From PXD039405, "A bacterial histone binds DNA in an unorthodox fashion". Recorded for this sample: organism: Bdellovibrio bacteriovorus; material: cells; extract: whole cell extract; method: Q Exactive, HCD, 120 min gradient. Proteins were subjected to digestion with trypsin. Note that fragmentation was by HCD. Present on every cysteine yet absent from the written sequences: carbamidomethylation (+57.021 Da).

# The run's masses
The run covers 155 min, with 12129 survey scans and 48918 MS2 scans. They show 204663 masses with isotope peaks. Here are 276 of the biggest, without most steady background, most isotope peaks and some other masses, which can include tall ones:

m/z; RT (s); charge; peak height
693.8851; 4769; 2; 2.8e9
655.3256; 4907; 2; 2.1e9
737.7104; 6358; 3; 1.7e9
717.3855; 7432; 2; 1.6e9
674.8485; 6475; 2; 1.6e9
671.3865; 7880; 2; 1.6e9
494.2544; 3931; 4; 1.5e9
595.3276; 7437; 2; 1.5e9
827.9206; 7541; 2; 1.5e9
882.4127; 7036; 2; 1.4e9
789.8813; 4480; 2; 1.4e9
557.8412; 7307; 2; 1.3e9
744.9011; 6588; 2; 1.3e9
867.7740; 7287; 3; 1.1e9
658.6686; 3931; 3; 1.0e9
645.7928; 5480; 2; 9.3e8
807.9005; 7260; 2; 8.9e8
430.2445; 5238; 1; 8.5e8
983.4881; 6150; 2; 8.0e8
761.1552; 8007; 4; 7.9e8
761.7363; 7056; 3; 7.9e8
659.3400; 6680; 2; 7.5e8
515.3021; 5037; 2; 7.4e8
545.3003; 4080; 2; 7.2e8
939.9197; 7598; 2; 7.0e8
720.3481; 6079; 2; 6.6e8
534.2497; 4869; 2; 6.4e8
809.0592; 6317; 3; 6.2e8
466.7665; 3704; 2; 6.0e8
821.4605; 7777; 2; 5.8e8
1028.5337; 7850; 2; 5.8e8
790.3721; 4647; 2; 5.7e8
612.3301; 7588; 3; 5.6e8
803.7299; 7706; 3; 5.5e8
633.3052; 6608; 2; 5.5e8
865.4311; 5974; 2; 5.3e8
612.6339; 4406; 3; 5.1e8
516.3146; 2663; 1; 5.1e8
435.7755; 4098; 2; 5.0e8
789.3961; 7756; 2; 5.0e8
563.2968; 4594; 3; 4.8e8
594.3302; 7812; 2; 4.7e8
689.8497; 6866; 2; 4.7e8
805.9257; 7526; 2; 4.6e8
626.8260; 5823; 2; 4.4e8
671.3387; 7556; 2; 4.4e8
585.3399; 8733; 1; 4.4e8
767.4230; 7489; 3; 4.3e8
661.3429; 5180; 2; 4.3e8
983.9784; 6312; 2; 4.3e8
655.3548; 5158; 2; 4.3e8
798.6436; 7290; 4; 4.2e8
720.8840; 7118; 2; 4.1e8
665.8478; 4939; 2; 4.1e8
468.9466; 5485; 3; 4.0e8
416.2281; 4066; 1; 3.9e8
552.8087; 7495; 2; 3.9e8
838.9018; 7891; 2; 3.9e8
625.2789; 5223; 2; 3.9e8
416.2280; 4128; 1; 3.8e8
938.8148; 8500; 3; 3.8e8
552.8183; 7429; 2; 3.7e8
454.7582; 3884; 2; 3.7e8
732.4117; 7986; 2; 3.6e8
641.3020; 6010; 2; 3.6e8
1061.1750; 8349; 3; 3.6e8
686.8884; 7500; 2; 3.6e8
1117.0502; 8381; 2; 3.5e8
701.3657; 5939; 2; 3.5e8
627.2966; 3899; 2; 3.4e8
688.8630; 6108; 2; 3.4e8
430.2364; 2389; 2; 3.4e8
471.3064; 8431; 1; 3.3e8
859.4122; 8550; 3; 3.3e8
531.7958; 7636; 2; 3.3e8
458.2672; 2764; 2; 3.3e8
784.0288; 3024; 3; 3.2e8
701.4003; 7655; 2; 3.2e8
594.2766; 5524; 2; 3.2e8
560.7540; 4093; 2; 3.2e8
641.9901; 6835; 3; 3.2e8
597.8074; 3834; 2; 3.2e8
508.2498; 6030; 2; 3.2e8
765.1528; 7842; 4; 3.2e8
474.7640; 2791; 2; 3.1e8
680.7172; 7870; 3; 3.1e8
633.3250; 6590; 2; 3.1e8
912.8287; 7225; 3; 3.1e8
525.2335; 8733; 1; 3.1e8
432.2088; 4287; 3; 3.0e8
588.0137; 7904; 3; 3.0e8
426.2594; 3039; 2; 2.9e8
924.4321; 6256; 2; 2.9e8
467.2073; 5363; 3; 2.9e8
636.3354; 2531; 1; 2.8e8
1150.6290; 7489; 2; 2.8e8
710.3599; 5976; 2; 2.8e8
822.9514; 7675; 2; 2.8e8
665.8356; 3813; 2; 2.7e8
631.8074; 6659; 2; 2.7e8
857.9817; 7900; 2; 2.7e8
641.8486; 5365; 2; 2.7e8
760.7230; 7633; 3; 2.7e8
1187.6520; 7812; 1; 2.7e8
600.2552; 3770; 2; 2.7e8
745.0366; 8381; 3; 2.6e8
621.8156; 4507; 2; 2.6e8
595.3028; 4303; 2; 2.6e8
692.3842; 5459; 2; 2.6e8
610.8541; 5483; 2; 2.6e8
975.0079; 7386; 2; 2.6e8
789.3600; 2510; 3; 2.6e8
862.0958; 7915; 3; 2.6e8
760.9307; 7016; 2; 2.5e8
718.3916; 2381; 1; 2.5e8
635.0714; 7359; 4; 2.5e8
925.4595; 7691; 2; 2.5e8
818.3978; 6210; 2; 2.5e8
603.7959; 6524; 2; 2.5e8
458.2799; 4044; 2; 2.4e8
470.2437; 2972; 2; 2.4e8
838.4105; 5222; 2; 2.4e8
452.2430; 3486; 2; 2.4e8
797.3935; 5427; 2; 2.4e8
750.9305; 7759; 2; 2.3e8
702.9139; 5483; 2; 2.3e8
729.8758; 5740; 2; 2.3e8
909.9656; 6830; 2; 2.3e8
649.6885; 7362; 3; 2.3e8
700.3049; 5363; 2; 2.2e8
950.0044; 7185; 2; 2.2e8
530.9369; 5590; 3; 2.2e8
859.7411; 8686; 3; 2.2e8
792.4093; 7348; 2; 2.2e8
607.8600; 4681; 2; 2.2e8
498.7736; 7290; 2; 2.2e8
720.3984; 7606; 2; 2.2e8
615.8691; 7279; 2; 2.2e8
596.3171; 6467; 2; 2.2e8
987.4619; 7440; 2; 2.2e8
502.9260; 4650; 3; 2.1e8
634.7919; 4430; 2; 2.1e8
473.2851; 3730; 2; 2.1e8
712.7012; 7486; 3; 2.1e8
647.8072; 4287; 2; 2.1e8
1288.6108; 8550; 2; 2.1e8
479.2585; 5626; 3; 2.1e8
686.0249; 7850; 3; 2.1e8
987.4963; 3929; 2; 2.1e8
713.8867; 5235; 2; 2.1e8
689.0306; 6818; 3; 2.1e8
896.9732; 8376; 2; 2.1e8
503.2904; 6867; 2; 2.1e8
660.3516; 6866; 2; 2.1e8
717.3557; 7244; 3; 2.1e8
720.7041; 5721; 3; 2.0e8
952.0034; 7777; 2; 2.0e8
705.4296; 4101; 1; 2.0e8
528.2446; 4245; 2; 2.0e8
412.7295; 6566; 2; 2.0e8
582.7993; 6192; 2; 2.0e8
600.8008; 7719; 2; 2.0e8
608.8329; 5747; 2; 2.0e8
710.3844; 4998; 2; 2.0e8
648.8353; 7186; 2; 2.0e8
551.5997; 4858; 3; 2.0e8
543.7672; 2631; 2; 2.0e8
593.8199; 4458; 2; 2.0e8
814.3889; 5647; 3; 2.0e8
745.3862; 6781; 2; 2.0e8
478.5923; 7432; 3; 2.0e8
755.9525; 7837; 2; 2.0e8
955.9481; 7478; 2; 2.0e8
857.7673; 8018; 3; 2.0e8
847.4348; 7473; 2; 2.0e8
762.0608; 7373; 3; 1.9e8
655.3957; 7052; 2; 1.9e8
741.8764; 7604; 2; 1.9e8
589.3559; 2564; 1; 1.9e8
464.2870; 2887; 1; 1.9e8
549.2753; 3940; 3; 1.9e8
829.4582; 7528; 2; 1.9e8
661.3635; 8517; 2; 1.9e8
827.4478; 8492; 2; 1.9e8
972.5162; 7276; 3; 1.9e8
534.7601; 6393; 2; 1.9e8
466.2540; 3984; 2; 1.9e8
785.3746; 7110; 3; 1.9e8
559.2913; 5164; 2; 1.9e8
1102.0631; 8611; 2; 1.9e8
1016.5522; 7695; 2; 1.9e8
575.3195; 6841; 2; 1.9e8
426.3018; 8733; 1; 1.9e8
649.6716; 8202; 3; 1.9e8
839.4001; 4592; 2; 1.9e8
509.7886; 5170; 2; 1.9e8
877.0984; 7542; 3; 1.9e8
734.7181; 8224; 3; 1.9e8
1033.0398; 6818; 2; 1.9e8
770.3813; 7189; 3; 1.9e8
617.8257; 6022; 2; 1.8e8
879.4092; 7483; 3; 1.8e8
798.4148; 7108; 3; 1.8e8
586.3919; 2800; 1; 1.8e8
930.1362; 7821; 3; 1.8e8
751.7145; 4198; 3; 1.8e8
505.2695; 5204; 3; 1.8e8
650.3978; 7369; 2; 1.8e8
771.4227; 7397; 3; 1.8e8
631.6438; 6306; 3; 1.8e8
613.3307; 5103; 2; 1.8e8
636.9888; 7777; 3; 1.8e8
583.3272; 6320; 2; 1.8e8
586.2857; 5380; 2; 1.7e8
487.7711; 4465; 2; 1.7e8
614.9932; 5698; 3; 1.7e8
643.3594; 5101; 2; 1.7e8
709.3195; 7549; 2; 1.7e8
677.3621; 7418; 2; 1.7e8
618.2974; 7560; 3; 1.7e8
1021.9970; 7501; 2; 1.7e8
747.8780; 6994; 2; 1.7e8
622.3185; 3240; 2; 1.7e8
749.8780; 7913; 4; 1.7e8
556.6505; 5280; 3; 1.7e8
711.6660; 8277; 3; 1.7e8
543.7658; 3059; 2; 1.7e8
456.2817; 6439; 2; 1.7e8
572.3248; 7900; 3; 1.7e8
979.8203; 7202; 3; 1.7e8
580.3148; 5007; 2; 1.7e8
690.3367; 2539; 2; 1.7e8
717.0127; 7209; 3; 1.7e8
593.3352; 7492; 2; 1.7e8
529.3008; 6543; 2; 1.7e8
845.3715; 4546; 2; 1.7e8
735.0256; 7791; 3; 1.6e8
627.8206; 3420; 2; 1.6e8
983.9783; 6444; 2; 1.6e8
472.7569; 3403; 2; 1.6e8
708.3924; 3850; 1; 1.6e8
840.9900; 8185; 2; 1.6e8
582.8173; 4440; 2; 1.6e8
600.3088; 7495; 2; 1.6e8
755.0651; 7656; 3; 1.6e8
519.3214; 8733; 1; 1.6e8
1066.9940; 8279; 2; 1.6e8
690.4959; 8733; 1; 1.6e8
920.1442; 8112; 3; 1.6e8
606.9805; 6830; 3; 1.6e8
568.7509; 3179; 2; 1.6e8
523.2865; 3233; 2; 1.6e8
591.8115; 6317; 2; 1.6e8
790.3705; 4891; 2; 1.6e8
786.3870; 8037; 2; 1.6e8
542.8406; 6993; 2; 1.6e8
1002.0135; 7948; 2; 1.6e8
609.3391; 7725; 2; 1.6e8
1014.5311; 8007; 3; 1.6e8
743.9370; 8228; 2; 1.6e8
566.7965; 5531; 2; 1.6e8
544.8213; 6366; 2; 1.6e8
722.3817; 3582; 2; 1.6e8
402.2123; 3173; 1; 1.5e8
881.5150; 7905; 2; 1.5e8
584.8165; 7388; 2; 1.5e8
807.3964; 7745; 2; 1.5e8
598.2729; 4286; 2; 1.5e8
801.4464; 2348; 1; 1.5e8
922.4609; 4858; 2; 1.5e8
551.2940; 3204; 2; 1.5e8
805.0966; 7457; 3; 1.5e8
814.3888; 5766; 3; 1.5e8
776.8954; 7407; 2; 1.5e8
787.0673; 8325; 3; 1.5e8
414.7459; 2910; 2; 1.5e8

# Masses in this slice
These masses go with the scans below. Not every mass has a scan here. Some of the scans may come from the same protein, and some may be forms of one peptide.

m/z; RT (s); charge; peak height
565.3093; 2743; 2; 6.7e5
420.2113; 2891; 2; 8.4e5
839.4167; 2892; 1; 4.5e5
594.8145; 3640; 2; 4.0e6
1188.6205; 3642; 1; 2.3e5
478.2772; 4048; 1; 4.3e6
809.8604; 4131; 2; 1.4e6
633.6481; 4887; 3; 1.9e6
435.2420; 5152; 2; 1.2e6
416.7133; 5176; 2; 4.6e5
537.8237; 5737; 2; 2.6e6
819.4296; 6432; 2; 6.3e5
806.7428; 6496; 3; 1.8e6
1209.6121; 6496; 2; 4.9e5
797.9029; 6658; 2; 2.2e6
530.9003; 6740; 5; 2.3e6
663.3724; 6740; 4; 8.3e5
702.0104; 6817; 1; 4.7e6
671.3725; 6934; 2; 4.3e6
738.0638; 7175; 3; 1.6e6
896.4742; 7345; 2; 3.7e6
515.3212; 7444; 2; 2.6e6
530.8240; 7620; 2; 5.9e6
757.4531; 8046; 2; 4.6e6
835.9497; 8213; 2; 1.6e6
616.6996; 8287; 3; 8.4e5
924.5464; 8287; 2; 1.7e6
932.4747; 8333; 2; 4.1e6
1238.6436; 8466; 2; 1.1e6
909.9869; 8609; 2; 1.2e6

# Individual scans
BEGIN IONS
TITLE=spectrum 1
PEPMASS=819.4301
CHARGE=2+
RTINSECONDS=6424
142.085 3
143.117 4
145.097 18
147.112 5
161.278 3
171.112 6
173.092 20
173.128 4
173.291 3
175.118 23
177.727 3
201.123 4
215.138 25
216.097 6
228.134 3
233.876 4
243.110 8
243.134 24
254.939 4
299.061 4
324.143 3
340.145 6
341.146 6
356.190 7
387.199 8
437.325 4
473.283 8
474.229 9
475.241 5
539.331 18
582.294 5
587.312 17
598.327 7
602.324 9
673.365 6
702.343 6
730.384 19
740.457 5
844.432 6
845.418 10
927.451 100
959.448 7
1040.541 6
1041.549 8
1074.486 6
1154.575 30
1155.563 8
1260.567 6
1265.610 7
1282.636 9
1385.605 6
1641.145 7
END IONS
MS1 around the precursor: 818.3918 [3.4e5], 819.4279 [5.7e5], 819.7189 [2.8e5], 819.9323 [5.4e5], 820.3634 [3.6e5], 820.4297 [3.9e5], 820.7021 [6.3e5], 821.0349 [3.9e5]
Sequence: EIIQNLPQDLSPDR (confidence 0.99)
Assigned peaks:
  173.128 int LS-CO
  175.118 y_1
  201.123 int LS
  215.138 a_2
  228.134 int NL
  243.110 int QN
  243.134 b_2
  341.146 int PQD
  356.190 int IQN
  387.199 y_3
  474.229 y_4
  587.312 y_5
  598.327 b_5
  702.343 y_6
  927.451 y_8
  1040.541 y_9
  1154.575 y_10
  1265.610 y_11-NH3
  1282.636 y_11

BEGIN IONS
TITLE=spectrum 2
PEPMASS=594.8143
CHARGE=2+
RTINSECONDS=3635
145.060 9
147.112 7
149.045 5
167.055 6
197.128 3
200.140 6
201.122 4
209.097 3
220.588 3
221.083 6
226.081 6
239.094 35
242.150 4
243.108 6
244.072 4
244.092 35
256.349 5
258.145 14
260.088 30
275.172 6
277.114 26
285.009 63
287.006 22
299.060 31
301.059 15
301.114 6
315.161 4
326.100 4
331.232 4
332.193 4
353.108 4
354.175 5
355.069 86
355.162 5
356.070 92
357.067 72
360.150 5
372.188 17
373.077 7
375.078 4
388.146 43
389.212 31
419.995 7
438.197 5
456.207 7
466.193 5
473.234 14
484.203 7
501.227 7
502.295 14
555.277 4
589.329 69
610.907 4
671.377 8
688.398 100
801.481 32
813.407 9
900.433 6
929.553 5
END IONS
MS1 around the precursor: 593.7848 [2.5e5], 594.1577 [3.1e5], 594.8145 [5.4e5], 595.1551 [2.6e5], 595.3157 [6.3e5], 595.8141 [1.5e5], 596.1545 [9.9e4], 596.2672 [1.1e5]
Sequence: SGDQIVSINQK (confidence 0.90) or NEKEIAQTQK (confidence 0.05)
The fragments do not clearly separate these candidates.
Assigned peaks for the leading candidate:
  145.060 b_2
  147.112 y_1
  258.145 y_2-NH3
  260.088 b_3
  275.172 y_2
  301.114 int GDQ
  360.150 a_4
  372.188 y_3-NH3
  388.146 b_4
  389.212 y_3
  473.234 a_5
  484.203 b_5-NH3
  501.227 b_5
  502.295 y_4
  589.329 y_5
  671.377 y_6-NH3
  688.398 y_6
  801.481 y_7
  929.553 y_8

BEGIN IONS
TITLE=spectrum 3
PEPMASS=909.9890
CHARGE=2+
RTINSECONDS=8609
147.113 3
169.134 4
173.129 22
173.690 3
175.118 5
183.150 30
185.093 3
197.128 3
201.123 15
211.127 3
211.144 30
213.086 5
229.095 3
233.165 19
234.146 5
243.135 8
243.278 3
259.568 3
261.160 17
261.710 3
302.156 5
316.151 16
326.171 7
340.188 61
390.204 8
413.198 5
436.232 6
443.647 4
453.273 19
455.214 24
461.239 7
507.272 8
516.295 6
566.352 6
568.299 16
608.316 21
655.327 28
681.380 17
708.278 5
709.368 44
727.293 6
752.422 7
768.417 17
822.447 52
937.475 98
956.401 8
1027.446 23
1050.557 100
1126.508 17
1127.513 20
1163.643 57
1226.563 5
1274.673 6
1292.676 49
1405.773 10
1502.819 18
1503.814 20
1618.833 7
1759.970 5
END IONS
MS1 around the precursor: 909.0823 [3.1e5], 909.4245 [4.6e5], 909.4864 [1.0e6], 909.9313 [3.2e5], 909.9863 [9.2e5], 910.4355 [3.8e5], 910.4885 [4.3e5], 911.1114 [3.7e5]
Sequence: SLDPLEILDITTANFR picked at isotope +1 (confidence 0.99)
Assigned peaks:
  173.129 a_2
  175.118 y_1
  183.150 int PL-CO
  185.093 int DP-CO
  201.123 b_2
  211.144 int PL
  213.086 int DP
  243.135 int LE
  316.151 b_3
  326.171 int LDP
  340.188 int PLE
  413.198 b_4
  436.232 y_3
  453.273 int PLEI
  455.214 int DPLE
  507.272 y_4
  566.352 int PLEIL
  608.316 y_5
  655.327 b_6
  681.380 int PLEILD
  709.368 y_6
  768.417 b_7
  822.447 y_7
  937.475 y_8
  1050.557 y_9
  1163.643 y_10
  1274.673 y_11-H2O
  1292.676 y_11
  1405.773 y_12
  1502.819 y_13
  1503.814 y_13 isotope

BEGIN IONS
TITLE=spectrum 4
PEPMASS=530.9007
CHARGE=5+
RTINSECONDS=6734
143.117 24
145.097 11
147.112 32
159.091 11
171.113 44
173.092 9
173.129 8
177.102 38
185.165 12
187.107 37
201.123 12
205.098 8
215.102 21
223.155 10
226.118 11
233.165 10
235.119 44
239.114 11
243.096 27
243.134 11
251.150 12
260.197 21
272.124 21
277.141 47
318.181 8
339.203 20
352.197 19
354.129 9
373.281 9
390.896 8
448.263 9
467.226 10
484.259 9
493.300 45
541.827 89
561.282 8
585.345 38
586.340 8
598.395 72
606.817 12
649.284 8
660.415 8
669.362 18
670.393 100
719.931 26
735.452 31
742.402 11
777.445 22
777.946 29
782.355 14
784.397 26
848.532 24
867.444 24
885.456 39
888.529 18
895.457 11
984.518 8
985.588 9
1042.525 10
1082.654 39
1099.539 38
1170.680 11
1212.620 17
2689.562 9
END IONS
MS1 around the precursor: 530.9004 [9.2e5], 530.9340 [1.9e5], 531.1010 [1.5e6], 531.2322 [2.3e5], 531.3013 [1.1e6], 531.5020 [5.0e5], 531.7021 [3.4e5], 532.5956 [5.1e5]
Sequence: IGFITHIDTVDVGLSPHIHPQILK (confidence 0.99)
Assigned peaks:
  143.117 a_2
  147.112 y_1
  171.113 b_2
  173.129 int TV-CO
  177.102 int GF-CO
  187.107 int VD-CO
  201.123 int TV
  205.098 int GF
  215.102 int VD
  223.155 int HI-CO
  226.118 int PQ
  235.119 int PH
  239.114 int TH
  251.150 int HI
  260.197 y_2
  272.124 int DVG
  318.181 b_3
  339.203 int PQI
  352.197 int ITH
  373.281 y_3
  467.226 int THID
  493.300 y_8 2+
  541.827 y_9 2+
  585.345 y_10 2+
  598.395 y_5
  606.817 b_11 2+
  670.393 y_12 2+
  719.931 y_13 2+
  735.452 y_6
  777.445 y_14 2+
  777.946 y_14 2+ isotope
  848.532 y_7
  985.588 y_8
  1082.654 y_9
  1212.620 b_11

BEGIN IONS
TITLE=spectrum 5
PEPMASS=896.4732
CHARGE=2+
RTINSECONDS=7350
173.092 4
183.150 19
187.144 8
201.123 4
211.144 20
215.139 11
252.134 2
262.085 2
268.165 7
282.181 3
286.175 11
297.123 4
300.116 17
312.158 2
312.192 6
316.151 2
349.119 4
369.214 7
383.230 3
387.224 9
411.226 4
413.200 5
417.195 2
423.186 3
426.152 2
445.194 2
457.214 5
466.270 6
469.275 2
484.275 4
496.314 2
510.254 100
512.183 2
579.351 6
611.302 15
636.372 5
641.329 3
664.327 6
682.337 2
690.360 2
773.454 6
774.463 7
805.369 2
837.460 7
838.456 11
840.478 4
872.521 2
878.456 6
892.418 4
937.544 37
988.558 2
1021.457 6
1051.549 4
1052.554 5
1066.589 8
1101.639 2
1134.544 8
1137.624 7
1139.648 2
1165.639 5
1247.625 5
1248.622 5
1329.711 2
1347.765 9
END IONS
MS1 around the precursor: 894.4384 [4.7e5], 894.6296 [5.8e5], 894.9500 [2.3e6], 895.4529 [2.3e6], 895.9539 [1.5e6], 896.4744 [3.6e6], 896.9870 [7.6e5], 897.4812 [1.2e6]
Sequence: LSDEPLAEPPLELAAAR (confidence 0.90)
Assigned peaks:
  201.123 b_2
  316.151 b_3
  417.195 a_4
  445.194 b_4
  469.275 y_9 2+
  937.544 y_9
  1066.589 y_10
  1137.624 y_11
  1347.765 y_13

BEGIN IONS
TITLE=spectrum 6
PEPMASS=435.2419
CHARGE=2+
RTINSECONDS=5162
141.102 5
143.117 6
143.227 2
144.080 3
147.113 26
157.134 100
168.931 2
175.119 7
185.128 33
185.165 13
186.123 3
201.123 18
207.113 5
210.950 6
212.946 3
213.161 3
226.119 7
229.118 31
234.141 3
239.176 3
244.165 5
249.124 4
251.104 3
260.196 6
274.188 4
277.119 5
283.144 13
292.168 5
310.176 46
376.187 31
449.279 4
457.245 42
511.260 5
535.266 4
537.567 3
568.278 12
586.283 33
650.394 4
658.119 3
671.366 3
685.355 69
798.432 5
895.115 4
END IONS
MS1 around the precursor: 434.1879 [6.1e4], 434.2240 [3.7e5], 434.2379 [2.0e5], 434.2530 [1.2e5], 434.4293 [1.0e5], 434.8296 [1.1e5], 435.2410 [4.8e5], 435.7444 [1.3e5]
Sequence: ALVEFYK (confidence 0.99)
Assigned peaks:
  147.113 y_1
  157.134 a_2
  185.128 b_2
  185.165 int LV-CO
  201.123 int VE-CO
  213.161 int LV
  229.118 int VE
  249.124 int EF-CO
  277.119 int EF
  292.168 y_2-H2O
  310.176 y_2
  376.187 int VEF
  457.245 y_3
  568.278 y_4-H2O
  586.283 y_4
  685.355 y_5

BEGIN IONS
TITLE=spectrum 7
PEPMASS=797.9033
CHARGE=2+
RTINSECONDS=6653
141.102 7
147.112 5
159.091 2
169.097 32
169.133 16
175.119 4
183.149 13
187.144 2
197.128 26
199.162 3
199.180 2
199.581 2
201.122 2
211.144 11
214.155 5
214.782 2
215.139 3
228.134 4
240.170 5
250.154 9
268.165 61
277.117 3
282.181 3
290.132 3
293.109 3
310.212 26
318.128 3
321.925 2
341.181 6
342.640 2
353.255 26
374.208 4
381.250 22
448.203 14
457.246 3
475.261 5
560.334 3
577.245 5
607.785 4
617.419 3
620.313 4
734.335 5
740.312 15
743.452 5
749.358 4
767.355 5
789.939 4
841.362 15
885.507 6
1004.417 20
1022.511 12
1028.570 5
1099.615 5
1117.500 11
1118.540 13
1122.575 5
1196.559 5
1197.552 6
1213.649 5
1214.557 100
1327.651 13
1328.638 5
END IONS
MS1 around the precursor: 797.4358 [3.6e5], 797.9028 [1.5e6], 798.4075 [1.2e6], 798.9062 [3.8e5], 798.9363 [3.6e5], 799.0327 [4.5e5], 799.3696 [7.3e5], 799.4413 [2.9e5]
Sequence: APVLPIYTYEGEDK (confidence 0.99)
Assigned peaks:
  141.102 a_2
  147.112 y_1
  169.097 b_2
  169.133 int PV-CO
  183.149 int LP-CO
  197.128 int PV
  211.144 int LP
  240.170 a_3
  250.154 b_3-H2O
  268.165 b_3
  310.212 int PVL
  353.255 a_4
  374.208 int PIY
  381.250 b_4
  448.203 y_4
  577.245 y_5
  607.785 y_10 2+
  740.312 y_6
  767.355 int PIYTYE
  841.362 y_7
  1004.417 y_8
  1117.500 y_9
  1196.559 y_10-H2O
  1197.552 y_10-H2O isotope
  1214.557 y_10
  1327.651 y_11

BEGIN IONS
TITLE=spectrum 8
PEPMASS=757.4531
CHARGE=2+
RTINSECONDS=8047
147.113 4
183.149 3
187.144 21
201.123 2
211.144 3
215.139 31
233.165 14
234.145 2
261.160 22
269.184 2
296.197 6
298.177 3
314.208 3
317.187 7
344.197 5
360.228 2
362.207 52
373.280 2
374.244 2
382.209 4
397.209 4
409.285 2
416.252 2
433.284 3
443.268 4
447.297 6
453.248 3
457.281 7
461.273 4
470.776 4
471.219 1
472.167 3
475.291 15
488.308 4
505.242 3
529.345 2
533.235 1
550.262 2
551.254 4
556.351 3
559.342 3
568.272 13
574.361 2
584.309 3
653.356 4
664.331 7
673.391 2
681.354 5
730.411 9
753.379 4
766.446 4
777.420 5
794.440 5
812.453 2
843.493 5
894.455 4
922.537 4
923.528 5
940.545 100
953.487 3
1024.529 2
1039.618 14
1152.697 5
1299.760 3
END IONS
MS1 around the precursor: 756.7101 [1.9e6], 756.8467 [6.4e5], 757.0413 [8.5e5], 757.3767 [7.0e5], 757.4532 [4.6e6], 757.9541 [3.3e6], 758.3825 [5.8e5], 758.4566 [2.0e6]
Sequence: TLFLVPLGNADLLK (confidence 0.99)
Assigned peaks:
  147.113 y_1
  183.149 int PL-CO
  187.144 a_2
  211.144 int PL
  215.139 b_2
  233.165 int LF-CO
  261.160 int LF
  344.197 b_3-H2O
  360.228 int FLV
  362.207 b_3
  373.280 y_3
  374.244 int LFL
  382.209 int PLGN
  447.297 a_4
  453.248 int PLGNA
  457.281 b_4-H2O
  470.776 y_9 2+
  475.291 b_4
  488.308 y_4
  556.351 b_5-H2O
  559.342 y_5
  568.272 int PLGNAD
  574.361 b_5
  673.391 y_6
  730.411 y_7
  843.493 y_8
  922.537 y_9-H2O
  940.545 y_9
  1039.618 y_10
  1152.697 y_11
  1299.760 y_12

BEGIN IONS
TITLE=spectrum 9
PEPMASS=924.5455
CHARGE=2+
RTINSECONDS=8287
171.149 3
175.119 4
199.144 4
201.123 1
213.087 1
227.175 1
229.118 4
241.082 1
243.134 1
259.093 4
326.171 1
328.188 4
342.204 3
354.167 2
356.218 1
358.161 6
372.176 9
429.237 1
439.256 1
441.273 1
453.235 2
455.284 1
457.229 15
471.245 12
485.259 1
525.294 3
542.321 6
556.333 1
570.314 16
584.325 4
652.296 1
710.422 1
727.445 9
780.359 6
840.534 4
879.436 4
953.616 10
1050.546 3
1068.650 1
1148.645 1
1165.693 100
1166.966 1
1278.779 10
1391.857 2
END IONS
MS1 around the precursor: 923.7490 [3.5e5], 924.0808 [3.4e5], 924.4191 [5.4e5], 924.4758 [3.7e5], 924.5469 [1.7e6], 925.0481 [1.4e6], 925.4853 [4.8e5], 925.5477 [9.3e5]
Sequence: VVEELIPDLLPLGSVVR (confidence 0.99)
Assigned peaks:
  171.149 a_2
  175.119 y_1
  199.144 b_2
  201.123 int VE-CO
  213.087 int PD
  227.175 int LI
  229.118 int VE
  241.082 int EE-H2O
  243.134 int EL
  259.093 int EE
  326.171 int IPD
  328.188 b_3
  342.204 int DLL
  354.167 int EEL-H2O
  356.218 int ELI
  358.161 int VEE
  372.176 int EEL
  429.237 a_4
  439.256 int LIPD
  457.229 b_4
  471.245 int VEEL
  485.259 int EELI
  542.321 a_5
  570.314 b_5
  710.422 y_7-NH3
  727.445 y_7
  840.534 y_8
  953.616 y_9
  1068.650 y_10
  1165.693 y_11
  1278.779 y_12
  1391.857 y_13

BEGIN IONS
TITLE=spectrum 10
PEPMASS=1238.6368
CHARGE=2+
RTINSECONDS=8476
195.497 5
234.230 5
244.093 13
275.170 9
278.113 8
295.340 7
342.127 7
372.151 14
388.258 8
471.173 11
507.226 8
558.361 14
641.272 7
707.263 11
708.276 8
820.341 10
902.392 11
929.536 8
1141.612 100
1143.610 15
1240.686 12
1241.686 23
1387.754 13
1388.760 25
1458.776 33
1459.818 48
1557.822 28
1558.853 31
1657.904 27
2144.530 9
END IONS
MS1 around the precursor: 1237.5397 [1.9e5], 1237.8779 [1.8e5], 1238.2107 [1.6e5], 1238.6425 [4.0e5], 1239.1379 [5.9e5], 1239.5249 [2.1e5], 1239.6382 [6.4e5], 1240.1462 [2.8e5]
Sequence: DQQYGDIVVAFVPDEEIGLLGAK (confidence 0.99)
Assigned peaks:
  244.093 b_2
  275.170 y_3
  342.127 int PDE
  372.151 b_3
  388.258 y_4
  471.173 int PDEE
  558.361 y_6
  707.263 b_6
  820.341 b_7
  902.392 b_8-NH3
  929.536 y_9
  1141.612 y_11
  1240.686 y_12
  1387.754 y_13
  1458.776 y_14
  1557.822 y_15

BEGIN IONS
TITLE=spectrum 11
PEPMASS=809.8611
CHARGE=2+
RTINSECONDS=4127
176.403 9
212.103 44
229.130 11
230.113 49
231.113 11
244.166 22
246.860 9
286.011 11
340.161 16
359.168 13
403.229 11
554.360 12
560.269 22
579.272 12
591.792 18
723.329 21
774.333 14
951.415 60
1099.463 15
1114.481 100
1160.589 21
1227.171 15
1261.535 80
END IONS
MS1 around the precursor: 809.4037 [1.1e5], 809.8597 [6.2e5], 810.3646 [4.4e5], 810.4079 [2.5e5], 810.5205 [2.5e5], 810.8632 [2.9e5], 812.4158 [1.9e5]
Sequence: GATQFYNNYDNSPK (confidence 0.99)
Assigned peaks:
  212.103 b_3-H2O
  230.113 b_3
  244.166 y_2
  340.161 b_4-H2O
  560.269 y_5
  723.329 y_6
  951.415 y_8
  1114.481 y_9
  1261.535 y_10

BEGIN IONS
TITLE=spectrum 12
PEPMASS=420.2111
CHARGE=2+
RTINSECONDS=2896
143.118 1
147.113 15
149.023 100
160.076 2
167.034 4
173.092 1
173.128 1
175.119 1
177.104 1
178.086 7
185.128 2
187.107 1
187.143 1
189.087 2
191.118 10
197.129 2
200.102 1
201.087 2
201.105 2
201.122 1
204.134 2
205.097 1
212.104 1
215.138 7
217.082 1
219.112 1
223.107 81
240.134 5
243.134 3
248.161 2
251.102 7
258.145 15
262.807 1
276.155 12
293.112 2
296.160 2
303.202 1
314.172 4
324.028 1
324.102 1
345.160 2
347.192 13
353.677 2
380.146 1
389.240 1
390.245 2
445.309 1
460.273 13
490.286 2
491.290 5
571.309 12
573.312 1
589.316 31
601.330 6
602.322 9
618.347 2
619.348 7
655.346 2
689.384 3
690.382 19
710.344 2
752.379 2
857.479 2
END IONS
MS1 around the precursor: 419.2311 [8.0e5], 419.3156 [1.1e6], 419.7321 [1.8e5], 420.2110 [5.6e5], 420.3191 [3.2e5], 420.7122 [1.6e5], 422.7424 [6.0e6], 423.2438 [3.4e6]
Sequence: SYELAEK (confidence 0.99)
Assigned peaks:
  147.113 y_1
  173.092 int AE-CO
  185.128 int LA
  201.087 int AE
  215.138 int EL-CO
  223.107 a_2
  243.134 int EL
  251.102 b_2
  258.145 y_2-H2O
  276.155 y_2
  293.112 int YE
  296.160 int ELA-H2O
  314.172 int ELA
  347.192 y_3
  380.146 b_3
  460.273 y_4
  571.309 y_5-H2O
  589.316 y_5
  752.379 y_6
Looks chimeric with: FAQTLEK/2 at m/z 418.73, with b_2 219.112, y_3 389.240, y_4 490.286, y_5 618.347, y_6 689.384

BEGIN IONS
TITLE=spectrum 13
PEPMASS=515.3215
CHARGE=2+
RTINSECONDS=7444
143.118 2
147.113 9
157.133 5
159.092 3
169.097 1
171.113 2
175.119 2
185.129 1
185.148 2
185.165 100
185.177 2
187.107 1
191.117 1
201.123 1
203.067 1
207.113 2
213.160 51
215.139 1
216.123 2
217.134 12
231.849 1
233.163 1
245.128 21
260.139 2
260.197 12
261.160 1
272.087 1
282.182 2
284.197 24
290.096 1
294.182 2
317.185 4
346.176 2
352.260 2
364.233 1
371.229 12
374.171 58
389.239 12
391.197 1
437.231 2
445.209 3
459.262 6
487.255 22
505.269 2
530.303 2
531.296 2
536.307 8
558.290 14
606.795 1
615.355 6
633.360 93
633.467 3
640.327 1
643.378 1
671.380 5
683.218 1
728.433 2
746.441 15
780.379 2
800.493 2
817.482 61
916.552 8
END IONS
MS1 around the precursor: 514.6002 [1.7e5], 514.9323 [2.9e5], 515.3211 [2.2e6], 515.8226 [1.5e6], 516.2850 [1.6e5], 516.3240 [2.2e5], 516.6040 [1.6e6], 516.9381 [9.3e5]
Sequence: LVALPFELK (confidence 0.99)
Assigned peaks:
  143.118 int VA-CO
  147.113 y_1
  157.133 int AL-CO
  171.113 int VA
  185.129 int AL
  185.165 a_2
  213.160 b_2
  217.134 int PF-CO
  245.128 int PF
  260.197 y_2
  282.182 int ALP
  284.197 b_3
  317.185 y_5 2+
  371.229 y_3-H2O
  374.171 int PFE
  389.239 y_3
  487.255 int LPFE
  536.307 y_4
  615.355 y_5-H2O
  633.360 y_5
  728.433 y_6-H2O
  746.441 y_6
  817.482 y_7
  916.552 y_8

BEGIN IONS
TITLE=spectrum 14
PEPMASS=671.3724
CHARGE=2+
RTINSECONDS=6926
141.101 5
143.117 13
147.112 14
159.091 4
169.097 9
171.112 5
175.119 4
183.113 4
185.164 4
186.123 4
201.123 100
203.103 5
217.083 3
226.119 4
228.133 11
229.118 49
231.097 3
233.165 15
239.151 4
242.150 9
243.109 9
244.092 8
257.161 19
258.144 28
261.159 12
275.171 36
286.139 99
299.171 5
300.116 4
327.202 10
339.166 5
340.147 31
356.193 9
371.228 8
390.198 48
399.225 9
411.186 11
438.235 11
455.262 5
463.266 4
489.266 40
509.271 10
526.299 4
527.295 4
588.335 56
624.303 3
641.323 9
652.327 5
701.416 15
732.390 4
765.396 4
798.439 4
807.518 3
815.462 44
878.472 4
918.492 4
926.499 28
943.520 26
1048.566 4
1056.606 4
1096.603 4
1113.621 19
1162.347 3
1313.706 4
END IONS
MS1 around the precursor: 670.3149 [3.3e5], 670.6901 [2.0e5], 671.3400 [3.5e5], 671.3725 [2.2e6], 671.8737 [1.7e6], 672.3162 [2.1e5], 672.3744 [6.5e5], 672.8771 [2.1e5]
Sequence: DLGLQNIVVDQK (confidence 0.99)
Assigned peaks:
  143.117 int LG-CO
  147.112 y_1
  171.112 int LG
  201.123 a_2
  228.133 int NI
  229.118 b_2
  242.150 int LQ
  243.109 int QN
  244.092 int DQ
  257.161 y_2-H2O
  258.144 a_3
  275.171 y_2
  286.139 b_3
  299.171 int GLQ
  327.202 int NIV
  356.193 int LQN
  371.228 a_4
  390.198 y_3
  399.225 b_4
  455.262 int QNIV
  489.266 y_4
  509.271 b_5-H2O
  588.335 y_5
  624.303 b_6-NH3
  641.323 b_6
  701.416 y_6
  798.439 y_7-NH3
  815.462 y_7
  926.499 y_8-NH3
  943.520 y_8
  1056.606 y_9
  1096.603 y_10-NH3
  1113.621 y_10

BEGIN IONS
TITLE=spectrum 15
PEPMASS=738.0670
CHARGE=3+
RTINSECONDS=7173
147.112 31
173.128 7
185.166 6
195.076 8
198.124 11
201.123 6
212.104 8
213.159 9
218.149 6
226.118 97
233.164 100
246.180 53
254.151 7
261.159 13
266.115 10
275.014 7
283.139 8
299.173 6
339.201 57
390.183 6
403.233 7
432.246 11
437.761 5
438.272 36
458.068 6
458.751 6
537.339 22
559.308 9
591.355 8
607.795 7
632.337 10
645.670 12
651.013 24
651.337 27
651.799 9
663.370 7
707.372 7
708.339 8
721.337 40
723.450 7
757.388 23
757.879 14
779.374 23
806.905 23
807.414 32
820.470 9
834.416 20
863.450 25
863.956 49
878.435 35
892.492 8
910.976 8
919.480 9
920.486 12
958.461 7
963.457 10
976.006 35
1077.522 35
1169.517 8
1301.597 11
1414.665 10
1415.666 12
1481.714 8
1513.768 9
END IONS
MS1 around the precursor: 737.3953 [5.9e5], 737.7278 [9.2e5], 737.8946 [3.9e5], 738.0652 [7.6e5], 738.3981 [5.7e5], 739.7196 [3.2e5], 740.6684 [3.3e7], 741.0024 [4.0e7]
Sequence: FIPQLVVLSHNELSSDADVK picked at isotope +1 (confidence 0.90)
Assigned peaks:
  147.112 y_1
  233.164 a_2
  246.180 y_2
  261.159 b_2
  339.201 int IPQ
  432.246 y_4
  438.272 int PQLV
  537.339 int PQLVV
  607.795 y_11 2+
  721.337 y_7
  757.388 y_14 2+
  806.905 y_15 2+
  807.414 y_15 2+ isotope
  834.416 y_8
  863.450 y_16 2+
  863.956 y_16 2+ isotope
  963.457 y_9
  976.006 y_18 2+
  1077.522 y_10
  1301.597 y_12
  1414.665 y_13
  1415.666 y_13 isotope
  1513.768 y_14

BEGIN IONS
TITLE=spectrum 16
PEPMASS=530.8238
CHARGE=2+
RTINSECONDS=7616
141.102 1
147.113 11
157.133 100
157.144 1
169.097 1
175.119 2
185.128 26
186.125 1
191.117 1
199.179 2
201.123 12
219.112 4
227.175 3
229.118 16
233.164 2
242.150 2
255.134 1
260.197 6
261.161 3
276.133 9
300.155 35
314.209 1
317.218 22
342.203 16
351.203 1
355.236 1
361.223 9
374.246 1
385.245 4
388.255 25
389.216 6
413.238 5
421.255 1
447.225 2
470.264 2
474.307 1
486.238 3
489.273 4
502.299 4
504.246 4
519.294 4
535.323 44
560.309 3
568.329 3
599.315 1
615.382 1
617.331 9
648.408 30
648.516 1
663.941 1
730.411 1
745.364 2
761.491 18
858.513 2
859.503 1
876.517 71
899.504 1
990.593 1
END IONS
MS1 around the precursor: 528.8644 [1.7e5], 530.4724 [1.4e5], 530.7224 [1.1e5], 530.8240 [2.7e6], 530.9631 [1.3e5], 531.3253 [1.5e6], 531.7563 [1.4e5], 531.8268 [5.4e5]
Sequence: AIDLIFAGLK (confidence 0.99)
Assigned peaks:
  147.113 y_1
  157.133 a_2
  185.128 b_2
  191.117 int FA-CO
  199.179 int LI-CO
  201.123 int ID-CO
  219.112 int FA
  227.175 int LI
  229.118 int ID
  233.164 int IF-CO
  242.150 int AGL
  260.197 y_2
  261.161 int IF
  276.133 int FAG
  300.155 b_3
  317.218 y_3
  342.203 int IDL
  374.246 int LIF
  385.245 a_4
  388.255 y_4
  389.216 int IFAG
  413.238 b_4
  489.273 int DLIF
  535.323 y_5
  648.408 y_6
  761.491 y_7
  858.513 y_8-H2O
  876.517 y_8

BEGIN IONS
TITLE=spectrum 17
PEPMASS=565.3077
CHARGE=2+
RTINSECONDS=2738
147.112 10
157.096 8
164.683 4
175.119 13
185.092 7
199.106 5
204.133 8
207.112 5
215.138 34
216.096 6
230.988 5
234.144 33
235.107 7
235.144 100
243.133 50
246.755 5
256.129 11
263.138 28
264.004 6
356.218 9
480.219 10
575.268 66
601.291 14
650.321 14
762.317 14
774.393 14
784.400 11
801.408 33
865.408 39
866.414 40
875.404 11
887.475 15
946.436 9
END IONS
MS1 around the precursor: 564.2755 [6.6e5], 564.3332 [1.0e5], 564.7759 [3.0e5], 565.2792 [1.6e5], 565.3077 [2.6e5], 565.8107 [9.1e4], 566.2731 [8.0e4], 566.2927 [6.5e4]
Sequence: LEIAKPEDSK (confidence 0.99)
Assigned peaks:
  147.112 y_1
  215.138 a_2
  234.144 y_2
  243.133 b_2
  356.218 b_3
  575.268 y_5
  774.393 y_7
  887.475 y_8

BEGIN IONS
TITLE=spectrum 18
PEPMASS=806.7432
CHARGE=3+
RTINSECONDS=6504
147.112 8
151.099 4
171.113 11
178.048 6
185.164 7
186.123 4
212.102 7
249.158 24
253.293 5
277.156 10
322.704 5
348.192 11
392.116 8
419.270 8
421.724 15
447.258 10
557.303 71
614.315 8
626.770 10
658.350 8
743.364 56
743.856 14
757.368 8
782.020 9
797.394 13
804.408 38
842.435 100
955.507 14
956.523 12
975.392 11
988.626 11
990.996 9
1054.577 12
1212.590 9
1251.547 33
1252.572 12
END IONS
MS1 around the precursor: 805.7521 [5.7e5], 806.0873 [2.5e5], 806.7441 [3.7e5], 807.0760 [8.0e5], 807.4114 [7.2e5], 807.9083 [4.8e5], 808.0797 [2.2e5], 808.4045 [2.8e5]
Sequence: YLAVSSQSDDNALVLPSTPGQQK (confidence 0.90)
Assigned peaks:
  147.112 y_1
  171.113 int AV
  249.158 a_2
  277.156 b_2
  348.192 b_3
  421.724 y_8 2+
  447.258 b_4
  557.303 y_5
  658.350 y_6
  842.435 y_8
  955.507 y_9
  1054.577 y_10
  1251.547 b_12

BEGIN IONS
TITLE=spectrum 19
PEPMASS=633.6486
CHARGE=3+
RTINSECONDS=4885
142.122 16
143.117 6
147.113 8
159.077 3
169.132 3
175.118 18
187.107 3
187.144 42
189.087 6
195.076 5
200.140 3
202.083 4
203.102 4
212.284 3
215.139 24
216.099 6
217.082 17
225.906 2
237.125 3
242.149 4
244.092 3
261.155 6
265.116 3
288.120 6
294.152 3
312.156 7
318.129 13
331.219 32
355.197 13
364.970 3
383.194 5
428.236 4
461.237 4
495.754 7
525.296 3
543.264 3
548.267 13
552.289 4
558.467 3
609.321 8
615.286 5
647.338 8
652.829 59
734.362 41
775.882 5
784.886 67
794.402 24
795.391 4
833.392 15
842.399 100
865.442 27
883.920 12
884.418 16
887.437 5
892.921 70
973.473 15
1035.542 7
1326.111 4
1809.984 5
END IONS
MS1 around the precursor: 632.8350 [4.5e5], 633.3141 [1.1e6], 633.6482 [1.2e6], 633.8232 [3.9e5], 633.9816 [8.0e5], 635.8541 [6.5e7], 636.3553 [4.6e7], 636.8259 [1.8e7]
Sequence: ITDTYSNISSAIGEDRR picked at isotope +1 (confidence 0.99)
Assigned peaks:
  159.077 int SA
  175.118 y_1
  187.144 a_2
  189.087 int TD-CO
  202.083 int SN
  215.139 b_2
  217.082 int TD
  237.125 int TY-CO
  242.149 int AIG
  265.116 int TY
  312.156 b_3-H2O
  318.129 int TDT
  331.219 y_2
  428.236 y_3-H2O
  495.754 y_9 2+
  552.289 y_10 2+
  615.286 y_5-NH3
  652.829 y_12 2+
  734.362 y_13 2+
  775.882 y_14-H2O 2+
  784.886 y_14 2+
  833.392 y_15-H2O 2+
  842.399 y_15 2+
  883.920 y_16-H2O 2+
  884.418 y_16-H2O 2+ isotope
  892.921 y_16 2+
  973.473 y_9-NH3

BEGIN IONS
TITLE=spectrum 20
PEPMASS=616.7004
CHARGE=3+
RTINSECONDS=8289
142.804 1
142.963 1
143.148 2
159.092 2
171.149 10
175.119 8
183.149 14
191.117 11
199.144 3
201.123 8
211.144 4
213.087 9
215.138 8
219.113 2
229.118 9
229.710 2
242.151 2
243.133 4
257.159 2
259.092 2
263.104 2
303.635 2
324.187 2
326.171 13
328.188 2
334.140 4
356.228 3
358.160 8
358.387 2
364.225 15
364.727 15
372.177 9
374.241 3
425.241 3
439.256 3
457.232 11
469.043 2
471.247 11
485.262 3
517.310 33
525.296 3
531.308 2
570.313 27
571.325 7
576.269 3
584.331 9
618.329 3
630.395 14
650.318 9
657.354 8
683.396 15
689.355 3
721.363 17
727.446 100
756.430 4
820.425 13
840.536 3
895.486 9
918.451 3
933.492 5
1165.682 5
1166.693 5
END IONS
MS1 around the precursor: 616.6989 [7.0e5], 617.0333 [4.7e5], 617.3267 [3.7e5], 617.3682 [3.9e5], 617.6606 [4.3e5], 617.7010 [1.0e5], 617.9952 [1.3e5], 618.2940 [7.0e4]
The same neutral mass as scan 9, at another charge and at about the same time. The peaks in common include that scan's b_2, b_3, b_4, b_5, y_1, y_7, y_8 and y_11.
Sequence: VVEELIPDLLPLGSVVR (confidence 0.99)
Assigned peaks:
  171.149 a_2
  175.119 y_1
  183.149 int IP-CO
  199.144 b_2
  201.123 int VE-CO
  211.144 int IP
  213.087 int PD
  215.138 int EL-CO
  229.118 int VE
  243.133 int EL
  257.159 y_2-NH3
  259.092 int EE
  326.171 int IPD
  328.188 b_3
  356.228 y_3-NH3
  358.160 int VEE
  364.225 y_7 2+
  372.177 int EEL
  439.256 int LIPD
  457.232 b_4
  471.247 int VEEL
  485.262 int EELI
  517.310 y_5
  570.313 b_5
  630.395 y_6
  683.396 b_6
  727.446 y_7
  840.536 y_8
  895.486 b_8
  1165.682 y_11
  1166.693 y_11 isotope
Looks chimeric with: AFDIEIVEIVAM[Oxidation]ENLK/3 at m/z 617.33, with b_2 219.113, b_3 334.140, y_3 374.241, b_5 576.269, y_5 650.318, b_6 689.355, y_7 820.425

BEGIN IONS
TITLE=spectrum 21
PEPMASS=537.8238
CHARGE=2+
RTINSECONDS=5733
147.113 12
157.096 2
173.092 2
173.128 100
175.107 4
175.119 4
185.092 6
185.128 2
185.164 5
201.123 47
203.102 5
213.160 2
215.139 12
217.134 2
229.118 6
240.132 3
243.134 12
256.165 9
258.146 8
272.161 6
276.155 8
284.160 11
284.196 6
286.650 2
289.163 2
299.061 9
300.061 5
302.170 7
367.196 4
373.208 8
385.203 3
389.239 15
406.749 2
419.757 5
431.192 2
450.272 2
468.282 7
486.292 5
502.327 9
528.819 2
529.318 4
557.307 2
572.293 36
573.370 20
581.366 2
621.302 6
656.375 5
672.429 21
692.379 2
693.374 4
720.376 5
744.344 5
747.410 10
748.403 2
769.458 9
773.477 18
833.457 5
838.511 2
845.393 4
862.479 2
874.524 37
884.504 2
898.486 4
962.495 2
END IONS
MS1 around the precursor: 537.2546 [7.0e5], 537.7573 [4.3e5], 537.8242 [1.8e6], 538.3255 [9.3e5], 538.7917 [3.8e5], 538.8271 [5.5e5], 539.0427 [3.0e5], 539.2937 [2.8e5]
Sequence: unassigned

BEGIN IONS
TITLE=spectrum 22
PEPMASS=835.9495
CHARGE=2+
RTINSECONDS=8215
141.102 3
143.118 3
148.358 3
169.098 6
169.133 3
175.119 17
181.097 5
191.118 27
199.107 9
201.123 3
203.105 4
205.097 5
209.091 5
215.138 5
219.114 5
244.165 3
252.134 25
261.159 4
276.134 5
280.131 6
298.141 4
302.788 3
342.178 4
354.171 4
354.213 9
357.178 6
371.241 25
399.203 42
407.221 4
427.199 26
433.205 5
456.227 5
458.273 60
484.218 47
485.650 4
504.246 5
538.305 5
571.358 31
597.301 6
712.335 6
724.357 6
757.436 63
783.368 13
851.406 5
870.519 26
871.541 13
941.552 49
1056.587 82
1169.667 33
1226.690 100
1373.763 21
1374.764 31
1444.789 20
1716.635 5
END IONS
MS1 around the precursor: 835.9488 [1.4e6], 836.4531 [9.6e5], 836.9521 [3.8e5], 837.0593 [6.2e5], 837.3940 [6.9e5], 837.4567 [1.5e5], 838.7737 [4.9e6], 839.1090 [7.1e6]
Sequence: EPAFGLDALWISPVR (confidence 0.99)
Assigned peaks:
  141.102 int PA-CO
  169.098 int PA
  175.119 y_1
  191.118 int AF-CO
  199.107 a_2
  201.123 int IS
  205.097 int FG
  209.091 b_2-H2O
  219.114 int AF
  276.134 int AFG
  280.131 b_3-H2O
  298.141 b_3
  354.213 y_3-NH3
  357.178 int GLDA
  371.241 y_3
  427.199 b_4-H2O
  458.273 y_4
  484.218 b_5-H2O
  571.358 y_5
  597.301 b_6-H2O
  712.335 b_7-H2O
  757.436 y_6
  783.368 b_8-H2O
  870.519 y_7
  941.552 y_8
  1056.587 y_9
  1169.667 y_10
  1226.690 y_11
  1373.763 y_12
  1374.764 y_12 isotope
  1444.789 y_13

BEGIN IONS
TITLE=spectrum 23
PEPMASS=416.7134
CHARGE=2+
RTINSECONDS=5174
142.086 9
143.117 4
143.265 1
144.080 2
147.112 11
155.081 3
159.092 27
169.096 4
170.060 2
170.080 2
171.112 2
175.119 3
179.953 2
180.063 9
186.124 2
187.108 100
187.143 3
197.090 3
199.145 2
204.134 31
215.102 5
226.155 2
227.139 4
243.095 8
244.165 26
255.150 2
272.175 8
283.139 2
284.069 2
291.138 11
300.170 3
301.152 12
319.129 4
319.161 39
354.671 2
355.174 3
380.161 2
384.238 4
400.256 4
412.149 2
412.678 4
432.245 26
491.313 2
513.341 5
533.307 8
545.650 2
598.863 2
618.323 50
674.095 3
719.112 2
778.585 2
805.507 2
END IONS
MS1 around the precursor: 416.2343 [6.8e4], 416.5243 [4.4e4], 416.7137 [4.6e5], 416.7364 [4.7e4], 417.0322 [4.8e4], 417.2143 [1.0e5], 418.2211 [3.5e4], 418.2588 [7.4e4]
Sequence: DVWLDGK (confidence 0.99)
Assigned peaks:
  147.112 y_1
  159.092 immonium W
  186.124 y_2-H2O
  187.108 a_2
  197.090 b_2-H2O
  204.134 y_2
  215.102 b_2
  272.175 int WL-CO
  300.170 int WL
  301.152 y_3-H2O
  319.161 y_3
  432.245 y_4
  618.323 y_5

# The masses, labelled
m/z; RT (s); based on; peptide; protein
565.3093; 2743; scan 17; LEIAKPEDSK; Uncharacterized protein (Q6MMM5)
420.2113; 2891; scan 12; SYELAEK; pepT
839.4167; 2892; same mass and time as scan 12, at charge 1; SYELAEK; pepT
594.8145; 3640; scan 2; SGDQIVSINQK; -
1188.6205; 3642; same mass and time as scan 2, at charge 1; SGDQIVSINQK; -
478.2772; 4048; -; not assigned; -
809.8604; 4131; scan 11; GATQFYNNYDNSPK; Hypothetical metallo hydrolase (Q6MJC3)
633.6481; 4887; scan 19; ITDTYSNISSAIGEDRR picked at isotope +1; pepT
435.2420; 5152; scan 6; ALVEFYK; Uncharacterized protein (Q6MMM5)
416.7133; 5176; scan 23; DVWLDGK; Uncharacterized protein (Q6MMM5)
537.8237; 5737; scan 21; not assigned; -
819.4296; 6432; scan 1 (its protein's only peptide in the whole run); EIIQNLPQDLSPDR; Uncharacterized protein (Q6MQV8) (rests on one peptide)
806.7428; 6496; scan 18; YLAVSSQSDDNALVLPSTPGQQK; pepT
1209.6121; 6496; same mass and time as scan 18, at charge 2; YLAVSSQSDDNALVLPSTPGQQK; pepT
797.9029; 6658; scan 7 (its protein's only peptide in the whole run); APVLPIYTYEGEDK; msbB (rests on one peptide)
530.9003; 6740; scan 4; IGFITHIDTVDVGLSPHIHPQILK; pepT
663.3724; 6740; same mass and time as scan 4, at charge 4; IGFITHIDTVDVGLSPHIHPQILK; pepT
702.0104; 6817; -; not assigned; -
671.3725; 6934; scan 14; DLGLQNIVVDQK; pepT
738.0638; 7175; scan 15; FIPQLVVLSHNELSSDADVK picked at isotope +1; flhA
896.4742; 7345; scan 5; LSDEPLAEPPLELAAAR; Hypothetical metallo hydrolase (Q6MJC3)
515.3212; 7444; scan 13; LVALPFELK; Hypothetical metallo hydrolase (Q6MJC3)
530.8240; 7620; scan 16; AIDLIFAGLK; pepT
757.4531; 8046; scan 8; TLFLVPLGNADLLK; Hypothetical metallo hydrolase (Q6MJC3)
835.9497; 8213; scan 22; EPAFGLDALWISPVR; flhA
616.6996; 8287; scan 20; VVEELIPDLLPLGSVVR; flhA
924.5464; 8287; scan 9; VVEELIPDLLPLGSVVR; flhA
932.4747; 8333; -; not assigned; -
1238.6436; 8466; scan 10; DQQYGDIVVAFVPDEEIGLLGAK; pepT
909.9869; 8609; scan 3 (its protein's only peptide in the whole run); SLDPLEILDITTANFR picked at isotope +1; Hydrolase, TatD family (Q6MKN3) (rests on one peptide)

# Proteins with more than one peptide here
- Scans 4, 10, 12, 14, 16, 18 and 19: 7 peptides of Peptidase T (pepT, Q6MJ83). These scans cover residues 21-43, 54-65, 82-105, 167-189, 323-349 and 401-407 of its 414 residues.
- Scans 5, 8, 11 and 13: 4 peptides of Hypothetical metallo hydrolase (Bd2858, Q6MJC3). These scans cover residues 43-56, 136-144, 178-191 and 317-333 of its 358 residues.
- Scans 6, 17 and 23: 3 peptides of Uncharacterized protein (Bd1601, Q6MMM5). These scans cover residues 3-19 and 70-76 of its 376 residues.
- Scans 9, 15, 20 and 22: 3 peptides of Flagellar biosynthesis protein FlhA (flhA, Q6MI51). These scans cover residues 455-469, 522-538 and 669-688 of its 699 residues.